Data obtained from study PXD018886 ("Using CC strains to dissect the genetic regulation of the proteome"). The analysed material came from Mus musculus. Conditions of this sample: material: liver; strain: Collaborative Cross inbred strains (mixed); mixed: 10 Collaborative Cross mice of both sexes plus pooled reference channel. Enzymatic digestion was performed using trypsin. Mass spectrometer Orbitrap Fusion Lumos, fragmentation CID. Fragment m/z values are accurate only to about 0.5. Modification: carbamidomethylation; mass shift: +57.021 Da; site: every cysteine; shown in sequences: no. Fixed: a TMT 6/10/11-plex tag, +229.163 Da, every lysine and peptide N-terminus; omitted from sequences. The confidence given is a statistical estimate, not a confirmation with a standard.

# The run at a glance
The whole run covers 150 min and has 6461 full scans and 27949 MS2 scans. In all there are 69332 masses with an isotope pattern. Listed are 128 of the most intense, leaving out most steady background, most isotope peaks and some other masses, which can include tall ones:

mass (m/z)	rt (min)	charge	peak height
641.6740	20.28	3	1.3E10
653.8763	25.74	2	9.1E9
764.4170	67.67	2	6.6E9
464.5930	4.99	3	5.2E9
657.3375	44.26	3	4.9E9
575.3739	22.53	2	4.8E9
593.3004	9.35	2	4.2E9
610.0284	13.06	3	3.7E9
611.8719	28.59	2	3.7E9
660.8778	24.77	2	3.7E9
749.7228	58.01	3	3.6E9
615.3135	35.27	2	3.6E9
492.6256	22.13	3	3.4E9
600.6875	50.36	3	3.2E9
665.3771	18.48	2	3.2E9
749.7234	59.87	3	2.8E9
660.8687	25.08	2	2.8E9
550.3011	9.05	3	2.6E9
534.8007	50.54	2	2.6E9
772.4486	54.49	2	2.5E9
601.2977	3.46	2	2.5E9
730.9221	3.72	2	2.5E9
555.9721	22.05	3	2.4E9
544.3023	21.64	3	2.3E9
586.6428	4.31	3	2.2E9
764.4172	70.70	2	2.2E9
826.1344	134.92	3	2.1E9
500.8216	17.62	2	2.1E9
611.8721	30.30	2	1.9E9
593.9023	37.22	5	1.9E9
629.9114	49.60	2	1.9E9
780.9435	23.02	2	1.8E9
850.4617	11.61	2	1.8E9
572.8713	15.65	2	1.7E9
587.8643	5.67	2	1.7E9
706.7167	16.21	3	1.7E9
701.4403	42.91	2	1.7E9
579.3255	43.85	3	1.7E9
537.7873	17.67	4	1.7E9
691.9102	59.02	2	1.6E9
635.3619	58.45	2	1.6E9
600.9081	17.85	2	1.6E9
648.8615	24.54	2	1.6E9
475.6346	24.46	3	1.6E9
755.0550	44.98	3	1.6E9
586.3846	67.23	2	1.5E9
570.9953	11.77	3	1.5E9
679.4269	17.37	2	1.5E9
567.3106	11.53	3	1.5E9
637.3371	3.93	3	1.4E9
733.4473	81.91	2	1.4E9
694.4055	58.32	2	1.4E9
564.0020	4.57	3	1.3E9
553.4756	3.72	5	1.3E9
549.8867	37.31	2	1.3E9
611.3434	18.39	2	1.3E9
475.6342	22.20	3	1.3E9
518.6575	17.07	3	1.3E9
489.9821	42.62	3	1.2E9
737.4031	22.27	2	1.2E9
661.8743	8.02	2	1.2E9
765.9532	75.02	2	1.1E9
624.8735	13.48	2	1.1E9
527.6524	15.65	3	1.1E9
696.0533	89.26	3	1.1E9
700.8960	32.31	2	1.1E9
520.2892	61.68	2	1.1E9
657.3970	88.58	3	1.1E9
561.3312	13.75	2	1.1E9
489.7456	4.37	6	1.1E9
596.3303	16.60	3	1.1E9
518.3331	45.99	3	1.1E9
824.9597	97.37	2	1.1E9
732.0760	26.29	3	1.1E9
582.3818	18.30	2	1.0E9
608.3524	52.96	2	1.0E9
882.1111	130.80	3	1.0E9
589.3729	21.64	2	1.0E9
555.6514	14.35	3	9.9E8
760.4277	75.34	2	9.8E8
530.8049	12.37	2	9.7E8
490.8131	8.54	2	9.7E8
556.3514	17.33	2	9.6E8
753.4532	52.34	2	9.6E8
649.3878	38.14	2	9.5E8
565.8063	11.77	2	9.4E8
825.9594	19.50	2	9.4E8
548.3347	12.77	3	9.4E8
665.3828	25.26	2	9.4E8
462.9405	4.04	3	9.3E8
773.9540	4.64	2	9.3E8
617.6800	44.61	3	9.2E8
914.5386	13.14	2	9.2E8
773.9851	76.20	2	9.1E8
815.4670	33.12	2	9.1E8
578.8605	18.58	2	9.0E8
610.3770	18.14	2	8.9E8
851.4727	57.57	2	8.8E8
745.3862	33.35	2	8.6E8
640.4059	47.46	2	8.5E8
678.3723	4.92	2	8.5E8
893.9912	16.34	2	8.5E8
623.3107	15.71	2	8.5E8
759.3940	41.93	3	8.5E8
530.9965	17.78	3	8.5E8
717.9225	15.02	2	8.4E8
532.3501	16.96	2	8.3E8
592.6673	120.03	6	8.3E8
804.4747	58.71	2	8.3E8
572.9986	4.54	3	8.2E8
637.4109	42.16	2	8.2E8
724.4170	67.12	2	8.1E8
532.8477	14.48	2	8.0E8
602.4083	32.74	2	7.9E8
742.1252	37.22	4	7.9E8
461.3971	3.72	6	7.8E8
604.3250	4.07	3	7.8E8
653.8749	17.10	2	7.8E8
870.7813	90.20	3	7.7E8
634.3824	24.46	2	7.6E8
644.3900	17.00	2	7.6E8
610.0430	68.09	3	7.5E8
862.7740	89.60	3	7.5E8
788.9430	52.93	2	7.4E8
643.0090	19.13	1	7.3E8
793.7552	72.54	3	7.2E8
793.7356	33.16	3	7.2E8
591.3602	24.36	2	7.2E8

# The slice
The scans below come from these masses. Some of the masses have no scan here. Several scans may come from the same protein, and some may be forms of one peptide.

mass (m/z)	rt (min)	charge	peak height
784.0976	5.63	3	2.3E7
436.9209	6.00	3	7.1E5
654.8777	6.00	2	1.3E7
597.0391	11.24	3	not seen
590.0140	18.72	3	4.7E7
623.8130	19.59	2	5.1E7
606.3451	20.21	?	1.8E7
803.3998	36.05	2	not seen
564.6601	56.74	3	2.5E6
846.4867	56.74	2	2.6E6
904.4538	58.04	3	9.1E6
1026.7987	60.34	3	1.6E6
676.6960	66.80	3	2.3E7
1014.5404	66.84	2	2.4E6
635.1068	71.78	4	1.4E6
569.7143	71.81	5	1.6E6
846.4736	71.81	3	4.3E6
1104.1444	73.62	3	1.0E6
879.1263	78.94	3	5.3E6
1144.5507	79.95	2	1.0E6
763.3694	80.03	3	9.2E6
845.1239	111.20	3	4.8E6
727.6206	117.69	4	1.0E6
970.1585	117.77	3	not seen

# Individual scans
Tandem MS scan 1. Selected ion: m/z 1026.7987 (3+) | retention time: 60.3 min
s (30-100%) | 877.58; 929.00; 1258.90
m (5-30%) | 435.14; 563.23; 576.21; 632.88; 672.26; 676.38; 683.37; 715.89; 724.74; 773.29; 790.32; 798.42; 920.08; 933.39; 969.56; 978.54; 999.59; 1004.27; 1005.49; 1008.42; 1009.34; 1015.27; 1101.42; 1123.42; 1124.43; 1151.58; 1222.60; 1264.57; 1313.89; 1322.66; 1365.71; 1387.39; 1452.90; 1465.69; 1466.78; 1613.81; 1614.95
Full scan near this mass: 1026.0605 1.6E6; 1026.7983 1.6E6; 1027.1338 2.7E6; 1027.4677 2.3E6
Ions assigned:
435.14,y(3) +EMR
563.23,y(4) +Q
790.32,y(6) +NI
877.58,y(7) +S
1008.42,y(8) +M
1123.42,y(9) +D
1222.60,y(10) +V
1465.69,y(12) +NE
672.26,b(4)
933.39,b(6) +TC
1004.27,b(7) +A
1151.58,b(8) +M[Oxidation]
576.21,b(8)++
1264.57,b(9) +L
632.88,b(9)++
1365.71,b(10) +T
683.37,b(10)++
1466.78,b(11) +T
1613.81,b(12) +F
929.00,b(14)++ +NE
978.54,b(15)++ +V
1101.42,b(17)++ +DM
1258.90,b(20)++ +SNI
1322.66,b(21)++ +Q
1387.39,b(22)++ +E
1452.90,b(23)++ +M
920.08,b(14)-H2O++
969.56,b(15)-H2O++
1009.34,y(8) iso1
1124.43,y(9) iso1
1614.95,b(12) iso1
Likeliest peptide: EAQNTCAM[Oxidation]LTTFNEVDMSNIQEMR
Estimated confidence: confident
From: Dihydrolipoyllysine-residue succinyltransferase component of 2-oxoglutarate dehydrogenase complex, mitochondrial (Dlst, Q9D2G2)

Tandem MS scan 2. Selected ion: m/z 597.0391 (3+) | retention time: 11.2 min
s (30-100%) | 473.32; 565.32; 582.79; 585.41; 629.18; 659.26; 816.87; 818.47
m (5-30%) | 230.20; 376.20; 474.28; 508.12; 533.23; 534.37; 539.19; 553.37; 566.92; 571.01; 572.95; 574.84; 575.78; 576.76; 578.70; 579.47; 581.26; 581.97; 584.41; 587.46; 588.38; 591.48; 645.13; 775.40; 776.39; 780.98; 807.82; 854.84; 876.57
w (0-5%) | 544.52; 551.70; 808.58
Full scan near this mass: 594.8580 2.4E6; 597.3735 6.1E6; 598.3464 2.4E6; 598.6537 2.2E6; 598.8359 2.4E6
Ions assigned:
376.20,y(1) +K
473.32,y(2) +P
508.12,y(5)++ +AIK
629.18,y(7)++ +IE
533.23,b(3) +STD
775.40,b(5) +IE
659.26,b(8)++ +AIK
474.28,y(2) iso1
534.37,b(3) iso1
776.39,b(5) iso1
Likeliest peptide: STDIEAIKPK
Estimated confidence: probable
From: Complement factor H-related protein C (Cfhr4, Q0KHD3)

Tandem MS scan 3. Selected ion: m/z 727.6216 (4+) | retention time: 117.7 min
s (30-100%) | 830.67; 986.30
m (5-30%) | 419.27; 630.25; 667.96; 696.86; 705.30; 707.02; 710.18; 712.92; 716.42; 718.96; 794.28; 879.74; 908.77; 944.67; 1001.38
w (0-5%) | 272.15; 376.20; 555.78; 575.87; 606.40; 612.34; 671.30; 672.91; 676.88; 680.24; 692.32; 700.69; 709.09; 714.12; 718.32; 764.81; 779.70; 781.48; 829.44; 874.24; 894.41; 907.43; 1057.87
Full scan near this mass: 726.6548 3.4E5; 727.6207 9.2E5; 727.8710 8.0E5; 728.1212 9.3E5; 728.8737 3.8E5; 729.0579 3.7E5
Ions assigned:
272.15,y(2) +PR
419.27,y(3) +F
680.24,y(5) +NF
794.28,y(6) +N
907.43,y(7) +I
894.41,y(15)++
908.77,b(15)++
944.67,b(16)++ +A
1001.38,b(17)++ +I
712.92,b(12)-H2O++
Likeliest peptide: TAAQMAAFVGQHDCVAIINNFFPR
Estimated confidence: probable
From: Ankyrin repeat and MYND domain-containing protein 2 (Ankmy2, Q3TPE9)

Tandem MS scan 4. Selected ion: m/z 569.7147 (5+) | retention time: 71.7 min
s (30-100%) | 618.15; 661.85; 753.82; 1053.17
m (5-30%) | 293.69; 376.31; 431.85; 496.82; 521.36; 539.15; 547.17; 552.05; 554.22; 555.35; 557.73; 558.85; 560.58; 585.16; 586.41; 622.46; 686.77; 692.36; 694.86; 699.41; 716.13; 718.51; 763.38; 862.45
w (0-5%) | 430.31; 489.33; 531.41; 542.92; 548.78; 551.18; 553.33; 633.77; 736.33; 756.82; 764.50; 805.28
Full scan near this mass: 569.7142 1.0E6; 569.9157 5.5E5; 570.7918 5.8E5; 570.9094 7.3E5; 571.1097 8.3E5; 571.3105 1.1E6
Ions assigned:
376.31,y(1) +K
489.33,y(2) +L
586.41,y(3) +P
293.69,y(3)++
699.41,y(4) +L
531.41,y(7)++ +QPH
585.16,y(13)+++
618.15,y(14)+++ +V
694.86,y(16)+++ +VM
430.31,b(2) +TV
692.36,b(4) +FD
763.38,b(5) +A
862.45,b(6) +V
557.73,b(13)+++
716.13,b(17)+++ or y(10)-H2O++
753.82,y(11)++ or b(18)+++
764.50,b(5) iso1
Likeliest peptide: TVFDAVMVCSGHHIQPHLPLK
Estimated confidence: confident
From: Dimethylaniline monooxygenase [N-oxide-forming] 2 (Fmo2, Q8K2I3)

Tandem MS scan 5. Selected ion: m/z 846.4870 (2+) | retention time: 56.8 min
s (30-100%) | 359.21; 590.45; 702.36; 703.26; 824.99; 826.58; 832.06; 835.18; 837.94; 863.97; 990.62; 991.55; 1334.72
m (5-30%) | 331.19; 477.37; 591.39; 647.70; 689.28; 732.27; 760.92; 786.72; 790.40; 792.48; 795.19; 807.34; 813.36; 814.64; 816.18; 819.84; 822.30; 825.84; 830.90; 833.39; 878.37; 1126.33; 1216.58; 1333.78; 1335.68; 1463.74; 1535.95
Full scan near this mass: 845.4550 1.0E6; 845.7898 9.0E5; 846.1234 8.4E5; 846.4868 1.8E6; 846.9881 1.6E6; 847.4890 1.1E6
Ions assigned:
477.37,y(2) +TK
590.45,y(3) +I
790.40,y(5) +TV
990.62,y(7) +LS
1333.78,y(10) +PMD
359.21,b(1) +E
702.36,b(4) +PMD
331.19,a(1)
591.39,y(3) iso1
Likeliest peptide: EPMDLSTVITK
Estimated confidence: confident
From: ATPase family, AAA domain containing 2B (Atad2b, E9Q166)

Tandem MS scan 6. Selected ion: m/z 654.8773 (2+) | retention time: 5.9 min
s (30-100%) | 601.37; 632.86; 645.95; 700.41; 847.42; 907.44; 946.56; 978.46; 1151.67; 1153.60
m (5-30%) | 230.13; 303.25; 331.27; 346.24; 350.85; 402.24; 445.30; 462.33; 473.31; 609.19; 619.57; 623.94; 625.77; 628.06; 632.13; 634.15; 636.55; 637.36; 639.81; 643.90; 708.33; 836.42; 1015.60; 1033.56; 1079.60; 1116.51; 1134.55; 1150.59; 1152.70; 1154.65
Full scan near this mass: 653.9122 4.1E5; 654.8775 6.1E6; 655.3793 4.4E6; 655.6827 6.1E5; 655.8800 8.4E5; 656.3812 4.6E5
Ions assigned:
462.33,y(4)
609.19,y(5) +F
708.33,y(6) +V
836.42,y(7) +Q
907.44,y(8) +A
978.46,y(9) +A
331.27,b(1) +T
402.24,b(2) +A
473.31,b(3) +A
601.37,b(4) +Q
700.41,b(5) +V
847.42,b(6) +F
946.56,b(7) +V
1033.56,b(8) +S
1134.55,b(9) +T
1015.60,b(8)-H2O
1116.51,b(9)-H2O
303.25,a(1)
645.95,precursor-H2O++
Likeliest peptide: TAAQVFVSTR
Estimated confidence: confident
From: Dimethylaniline monooxygenase [N-oxide-forming] 2 (Fmo2, Q8K2I3)

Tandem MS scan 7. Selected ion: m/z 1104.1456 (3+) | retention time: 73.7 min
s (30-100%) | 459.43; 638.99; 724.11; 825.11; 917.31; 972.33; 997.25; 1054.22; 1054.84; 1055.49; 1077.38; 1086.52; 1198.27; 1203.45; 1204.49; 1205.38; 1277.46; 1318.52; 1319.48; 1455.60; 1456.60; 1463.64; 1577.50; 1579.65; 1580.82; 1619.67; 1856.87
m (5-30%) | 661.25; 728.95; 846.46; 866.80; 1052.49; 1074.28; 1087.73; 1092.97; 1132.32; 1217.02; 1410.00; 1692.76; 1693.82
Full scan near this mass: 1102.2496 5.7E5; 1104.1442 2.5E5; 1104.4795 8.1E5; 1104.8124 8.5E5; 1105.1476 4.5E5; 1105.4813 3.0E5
Ions assigned:
724.11,y(6)
825.11,y(7) +T
972.33,y(8) +F
1132.32,y(9) +C
1203.45,y(10) +A
1318.52,y(11) +D
1455.60,y(12) +H
866.80,y(14)++ +LY
661.25,b(5)
846.46,b(7) +GQ
917.31,b(8) +A
1077.38,b(9) +C
1579.65,b(14)
1692.76,b(15) +L
997.25,b(17)++ +YH
1054.84,b(18)++ +D
1410.00,b(24)++
1204.49,y(10) iso1
1319.48,y(11) iso1
1693.82,b(15) iso1
Likeliest peptide: GVFGAGQACQAMGDLYHDACFTCAACSR
Estimated confidence: confident
From: LIM domain-containing protein 1 (Limd1, Q9QXD8)

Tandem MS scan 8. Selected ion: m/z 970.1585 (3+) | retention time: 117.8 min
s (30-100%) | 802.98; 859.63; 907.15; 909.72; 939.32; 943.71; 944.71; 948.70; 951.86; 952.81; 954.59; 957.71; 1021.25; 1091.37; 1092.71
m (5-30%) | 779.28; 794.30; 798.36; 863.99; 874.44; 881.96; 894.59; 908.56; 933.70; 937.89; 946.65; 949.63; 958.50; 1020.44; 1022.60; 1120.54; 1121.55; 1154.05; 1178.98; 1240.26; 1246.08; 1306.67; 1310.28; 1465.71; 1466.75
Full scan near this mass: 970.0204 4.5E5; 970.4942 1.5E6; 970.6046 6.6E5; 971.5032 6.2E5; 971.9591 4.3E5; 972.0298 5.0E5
Ions assigned:
794.30,y(6)
907.15,y(7) +I
1020.44,y(8) +I
1091.37,y(9) +A
894.59,y(15)++
943.71,y(16)++ +V
1154.05,y(20)++
802.98,b(6)
874.44,b(7) +A
1021.25,b(8) +F
1120.54,b(9) +V
779.28,b(13)++
908.56,b(15)++ +CV
944.71,b(16)++ +A
859.63,b(14)++ or y(23)+++
Likeliest peptide: TAAQMAAFVGQHDCVAIINNFFPR selected as M+1
Estimated confidence: confident
From: Ankyrin repeat and MYND domain-containing protein 2 (Ankmy2, Q3TPE9)

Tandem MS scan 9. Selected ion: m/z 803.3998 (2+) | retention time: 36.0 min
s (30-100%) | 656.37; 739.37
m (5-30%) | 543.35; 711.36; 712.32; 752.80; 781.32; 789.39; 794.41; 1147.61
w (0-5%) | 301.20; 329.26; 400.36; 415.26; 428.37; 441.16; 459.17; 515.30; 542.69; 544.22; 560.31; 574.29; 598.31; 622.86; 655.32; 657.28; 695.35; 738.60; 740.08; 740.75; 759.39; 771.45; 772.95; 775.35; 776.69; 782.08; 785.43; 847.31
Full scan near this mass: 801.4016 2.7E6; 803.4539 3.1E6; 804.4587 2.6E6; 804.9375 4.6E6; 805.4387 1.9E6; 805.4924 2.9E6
Ions assigned:
789.39,b(5)
771.45,b(5)-H2O
794.41,precursor-H2O++
Likeliest peptide: ELSTEQSDQPSR
Estimated confidence: possible
From: G patch domain-containing protein 4 (Gpatch4, Q3TFK5), if the peptide is right

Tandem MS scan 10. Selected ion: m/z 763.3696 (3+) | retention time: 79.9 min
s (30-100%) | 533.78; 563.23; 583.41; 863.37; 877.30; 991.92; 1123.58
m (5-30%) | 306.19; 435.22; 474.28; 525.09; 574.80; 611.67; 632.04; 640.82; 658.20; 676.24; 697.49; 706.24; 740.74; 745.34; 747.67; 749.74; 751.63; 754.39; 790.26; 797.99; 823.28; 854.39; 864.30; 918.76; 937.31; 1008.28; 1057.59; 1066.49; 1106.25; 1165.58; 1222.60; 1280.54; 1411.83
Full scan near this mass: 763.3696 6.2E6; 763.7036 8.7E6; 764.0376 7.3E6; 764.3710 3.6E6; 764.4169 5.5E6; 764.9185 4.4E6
Compared with scan 1, this peptide measures about 790.29 Da lighter. Shared peaks include that scan's y(3), y(4), y(6), y(7), y(8), y(9) and y(10). Shifted by that mass, divided by the ion's charge: that scan's b(9) to 474.28 (b(2) here), b(12) to 823.28 (b(5) here), b(14)++ to 533.78 (b(7)++ here), b(15)++ to 583.41 (b(8)++ here), b(17)++ to 706.24 (b(10)++ here).
Ions assigned:
306.19,y(2) +MR
435.22,y(3) +E
563.23,y(4) +Q
790.26,y(6) +NI
877.30,y(7) +S
1008.28,y(8) +M
1123.58,y(9) +D
1222.60,y(10) +V
611.67,y(10)++
474.28,b(2) +ML
823.28,b(5) +TTF
937.31,b(6) +N
1066.49,b(7) +E
533.78,b(7)++
1165.58,b(8) +V
583.41,b(8)++
1280.54,b(9) +D
640.82,b(9)++
1411.83,b(10) +M
706.24,b(10)++
749.74,b(11)++ +S
863.37,b(13)++ +NI
991.92,b(15)++ +QE
1057.59,b(16)++ +M
632.04,b(9)-H2O++
697.49,b(10)-H2O++
740.74,b(11)-H2O++
854.39,b(13)-H2O++
Likeliest peptide: MLTTFNEVDMSNIQEMR
Estimated confidence: confident
From: Dihydrolipoyllysine-residue succinyltransferase component of 2-oxoglutarate dehydrogenase complex, mitochondrial (Dlst, Q9D2G2)

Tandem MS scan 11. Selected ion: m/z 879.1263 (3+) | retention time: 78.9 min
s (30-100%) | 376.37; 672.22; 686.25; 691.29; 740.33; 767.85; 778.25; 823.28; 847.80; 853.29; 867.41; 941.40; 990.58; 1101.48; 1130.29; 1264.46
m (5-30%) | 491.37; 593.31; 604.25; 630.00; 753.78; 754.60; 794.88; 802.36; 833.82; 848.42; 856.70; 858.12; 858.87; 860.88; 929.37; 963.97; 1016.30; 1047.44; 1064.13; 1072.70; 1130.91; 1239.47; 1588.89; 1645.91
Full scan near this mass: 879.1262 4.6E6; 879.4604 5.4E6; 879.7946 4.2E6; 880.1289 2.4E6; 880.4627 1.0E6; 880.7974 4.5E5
Ions assigned:
376.37,y(1) +K
491.37,y(2) +D
604.25,y(3) +I
691.29,y(4) +S
778.25,y(5) +S
941.40,y(6) +Y
1101.48,y(7) +C
1264.46,y(8) +Y
1588.89,y(11) +PNL
794.88,y(11)++
1645.91,y(12) +G
823.28,y(12)++
593.31,b(3) +SLY
740.33,b(4) +F
853.29,b(5) +I
990.58,b(6) +H
1047.44,b(7) +G
630.00,b(9)++ +PN
686.25,b(10)++ +L
767.85,b(11)++ +Y
847.80,b(12)++ +C
929.37,b(13)++ +Y
1016.30,b(15)++ +SS
1130.29,b(17)++ +ID
963.97,b(14)-H2O++
1064.13,b(16)-H2O++
Likeliest peptide: SLYFIHGPNLYCYSSIDK
Estimated confidence: confident
From: Hemopexin (Hpx, Q91X72)

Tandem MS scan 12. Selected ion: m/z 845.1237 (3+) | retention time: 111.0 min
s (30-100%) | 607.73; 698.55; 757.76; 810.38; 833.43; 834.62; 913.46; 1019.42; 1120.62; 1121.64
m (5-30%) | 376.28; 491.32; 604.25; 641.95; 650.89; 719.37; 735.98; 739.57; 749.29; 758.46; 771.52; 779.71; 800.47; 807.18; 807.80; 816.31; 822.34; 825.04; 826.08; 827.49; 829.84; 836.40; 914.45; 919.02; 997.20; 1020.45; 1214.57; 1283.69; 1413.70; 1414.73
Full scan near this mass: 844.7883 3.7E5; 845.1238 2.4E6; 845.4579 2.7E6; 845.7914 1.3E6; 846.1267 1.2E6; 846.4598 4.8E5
Ions assigned:
376.28,y(1) +K
491.32,y(2) +D
604.25,y(3) +L
719.37,y(4) +D
833.43,y(5) +N
1019.42,y(6) +W
1120.62,y(7) +T
800.47,b(5)
913.46,b(6) +L
607.73,b(10)++
650.89,b(11)++ +S
1413.70,b(12) +I
757.76,b(13)++ +T
1283.69,b(11)-NH3
641.95,b(11)-H2O++
698.55,b(12)-H2O++
834.62,y(5) iso1
914.45,b(6) iso1
1020.45,y(6) iso1
1121.64,y(7) iso1
Likeliest peptide: EIQSLLGDGASITWNDLDK
Estimated confidence: confident
From: Cytochrome P450 4A12B (Cyp4a12b, A2A974)

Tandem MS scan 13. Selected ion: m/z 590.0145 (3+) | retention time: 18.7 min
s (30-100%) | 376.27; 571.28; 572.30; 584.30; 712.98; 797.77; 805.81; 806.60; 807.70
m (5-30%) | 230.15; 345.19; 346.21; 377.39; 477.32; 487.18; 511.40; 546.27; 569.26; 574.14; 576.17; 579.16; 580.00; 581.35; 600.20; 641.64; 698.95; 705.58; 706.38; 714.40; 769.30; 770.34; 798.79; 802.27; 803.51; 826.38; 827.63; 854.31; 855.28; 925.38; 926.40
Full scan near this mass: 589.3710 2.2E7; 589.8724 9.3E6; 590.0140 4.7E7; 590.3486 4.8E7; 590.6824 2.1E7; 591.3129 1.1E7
Ions assigned:
345.19,y(3) +LGR
571.28,y(5) +PE
641.64,y(12)++
706.38,y(13)++ +E
487.18,b(2) +QE
600.20,b(3) +L
826.38,b(5) +LL
769.30,b(12)++
797.77,b(13)++ +G
925.38,y(9)-NH3
572.30,a(3)
Likeliest peptide: QELLLAGSRPELGR
Estimated confidence: confident
From: Laforin (Epm2a, Q9WUA5)

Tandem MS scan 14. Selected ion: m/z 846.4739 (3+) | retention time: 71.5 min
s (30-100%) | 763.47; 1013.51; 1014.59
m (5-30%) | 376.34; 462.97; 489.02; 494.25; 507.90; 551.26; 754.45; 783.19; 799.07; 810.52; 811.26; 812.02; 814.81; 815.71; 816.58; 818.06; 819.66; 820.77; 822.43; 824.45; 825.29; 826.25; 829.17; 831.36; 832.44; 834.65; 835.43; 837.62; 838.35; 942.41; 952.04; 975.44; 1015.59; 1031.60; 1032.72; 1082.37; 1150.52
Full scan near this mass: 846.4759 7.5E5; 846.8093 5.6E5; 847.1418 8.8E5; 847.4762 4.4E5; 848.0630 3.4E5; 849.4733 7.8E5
Ions assigned:
376.34,y(1) +K
1031.60,y(8)
942.41,b(6)
1013.51,b(7) +A
831.36,b(14)++
1014.59,y(8)-NH3
811.26,b(5)-H2O
1150.52,b(9)-NH3
822.43,b(14)-H2O++ or b(14)-NH3++
1015.59,y(8)-NH3 iso1
Likeliest peptide: LPCQTLAPGPELGPSTAELK
Estimated confidence: probable
From: LIM domain-containing protein 1 (Limd1, Q9QXD8)

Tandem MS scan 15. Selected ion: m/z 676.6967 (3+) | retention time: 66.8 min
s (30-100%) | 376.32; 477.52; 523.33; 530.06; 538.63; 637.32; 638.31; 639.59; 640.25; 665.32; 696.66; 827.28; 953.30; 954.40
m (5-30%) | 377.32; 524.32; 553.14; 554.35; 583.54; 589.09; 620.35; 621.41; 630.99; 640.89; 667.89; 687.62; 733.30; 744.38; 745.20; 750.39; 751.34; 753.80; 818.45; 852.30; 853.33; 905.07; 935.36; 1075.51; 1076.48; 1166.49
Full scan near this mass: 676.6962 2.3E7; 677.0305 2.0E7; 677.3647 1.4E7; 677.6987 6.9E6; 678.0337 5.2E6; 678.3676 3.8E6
Ions assigned:
376.32,y(1) +K
523.33,y(2) +F
637.32,y(3) +N
750.39,y(4) +L
1075.51,y(7) +PDL
538.63,y(7)++
589.09,y(8)++ +T
852.30,b(6)
953.30,b(7) +T
477.52,b(7)++
583.54,b(9)++ +PD
640.25,b(10)++ +L
696.66,b(11)++ +L
753.80,b(12)++ +N
827.28,b(13)++ +F
620.35,y(3)-NH3
935.36,b(7)-H2O
630.99,b(10)-H2O++
744.38,b(12)-H2O++
377.32,y(1) iso1
524.32,y(2) iso1
751.34,y(4) iso1
853.33,b(6) iso1
954.40,b(7) iso1
Likeliest peptide: STESSMTPDLLNFK
Estimated confidence: probable
From: Myosin phosphatase Rho-interacting protein (Mprip, P97434)

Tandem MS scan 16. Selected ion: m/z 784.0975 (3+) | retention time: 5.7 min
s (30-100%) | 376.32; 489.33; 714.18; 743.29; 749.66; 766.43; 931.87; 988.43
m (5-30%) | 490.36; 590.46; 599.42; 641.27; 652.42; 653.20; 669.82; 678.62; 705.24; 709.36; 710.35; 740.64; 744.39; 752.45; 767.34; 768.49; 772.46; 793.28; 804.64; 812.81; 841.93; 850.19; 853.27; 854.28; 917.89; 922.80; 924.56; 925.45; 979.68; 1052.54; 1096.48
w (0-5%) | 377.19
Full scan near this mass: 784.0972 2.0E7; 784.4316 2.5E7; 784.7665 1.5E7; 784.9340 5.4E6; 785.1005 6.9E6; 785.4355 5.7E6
Ions assigned:
376.32,y(1) +K
489.33,y(2) +I
652.42,y(3) +Y
709.36,y(4) +G
766.43,y(5) +G
853.27,y(6) +S
924.56,y(7) +A
1052.54,y(9) +GA
804.64,y(14)++
743.29,b(5)
1096.48,b(8) +PQQ
599.42,b(9)++ +T
678.62,b(11)++ +TG
714.18,b(12)++ +A
749.66,b(13)++ +A
793.28,b(14)++ +S
850.19,b(16)++ +GG
931.87,b(17)++ +Y
988.43,b(18)++ +I
590.46,b(9)-H2O++
740.64,b(13)-H2O++
377.19,y(1) iso1
490.36,y(2) iso1
710.35,y(4) iso1
744.39,b(5) iso1
767.34,y(5) iso1
925.45,y(7) iso1
Likeliest peptide: ITNGQPQQTTGAASGGYIK
Estimated confidence: confident
From: Synaptosomal-associated protein 23 (Snap23, O09044)

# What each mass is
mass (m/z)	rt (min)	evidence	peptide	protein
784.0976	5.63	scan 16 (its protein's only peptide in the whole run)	ITNGQPQQTTGAASGGYIK	Snap23 (rests on one peptide)
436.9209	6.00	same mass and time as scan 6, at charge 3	TAAQVFVSTR	Fmo2
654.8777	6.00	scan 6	TAAQVFVSTR	Fmo2
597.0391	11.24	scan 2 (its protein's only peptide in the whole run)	STDIEAIKPK	Cfhr4 (rests on one peptide)
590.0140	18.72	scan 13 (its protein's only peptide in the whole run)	QELLLAGSRPELGR	Epm2a (rests on one peptide)
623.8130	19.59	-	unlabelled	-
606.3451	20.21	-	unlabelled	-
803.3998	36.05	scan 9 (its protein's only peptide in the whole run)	ELSTEQSDQPSR (uncertain)	Gpatch4, if the peptide is right (rests on one peptide)
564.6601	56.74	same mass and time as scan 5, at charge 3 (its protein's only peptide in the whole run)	EPMDLSTVITK	Atad2b (rests on one peptide)
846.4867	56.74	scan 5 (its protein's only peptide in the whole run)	EPMDLSTVITK	Atad2b (rests on one peptide)
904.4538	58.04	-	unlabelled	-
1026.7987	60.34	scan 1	EAQNTCAM[Oxidation]LTTFNEVDMSNIQEMR	Dlst
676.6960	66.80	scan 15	STESSMTPDLLNFK	Mprip
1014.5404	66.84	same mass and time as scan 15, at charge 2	STESSMTPDLLNFK	Mprip
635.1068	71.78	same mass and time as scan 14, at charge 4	LPCQTLAPGPELGPSTAELK	Limd1
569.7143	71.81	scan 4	TVFDAVMVCSGHHIQPHLPLK	Fmo2
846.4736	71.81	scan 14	LPCQTLAPGPELGPSTAELK	Limd1
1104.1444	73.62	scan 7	GVFGAGQACQAMGDLYHDACFTCAACSR	Limd1
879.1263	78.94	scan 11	SLYFIHGPNLYCYSSIDK	Hpx
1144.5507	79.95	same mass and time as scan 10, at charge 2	MLTTFNEVDMSNIQEMR	Dlst
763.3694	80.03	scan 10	MLTTFNEVDMSNIQEMR	Dlst
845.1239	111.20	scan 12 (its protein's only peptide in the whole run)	EIQSLLGDGASITWNDLDK	Cyp4a12b (rests on one peptide)
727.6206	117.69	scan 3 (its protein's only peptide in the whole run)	TAAQMAAFVGQHDCVAIINNFFPR	Ankmy2 (rests on one peptide)
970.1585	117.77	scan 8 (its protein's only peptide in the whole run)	TAAQMAAFVGQHDCVAIINNFFPR selected as M+1	Ankmy2 (rests on one peptide)

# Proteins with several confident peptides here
- Scans 1 and 10: 2 peptides of Dihydrolipoyllysine-residue succinyltransferase component of 2-oxoglutarate dehydrogenase complex, mitochondrial (Dlst, Q9D2G2). These scans cover residues 241-264 of its 454 residues.
- Scans 4 and 6: 2 peptides of Dimethylaniline monooxygenase [N-oxide-forming] 2 (Fmo2, Q8K2I3). These scans cover residues 138-158 and 206-215 of its 535 residues.
- Scans 7 and 14: 2 peptides of LIM domain-containing protein 1 (Limd1, Q9QXD8). These scans cover residues 421-440 and 470-497 of its 668 residues.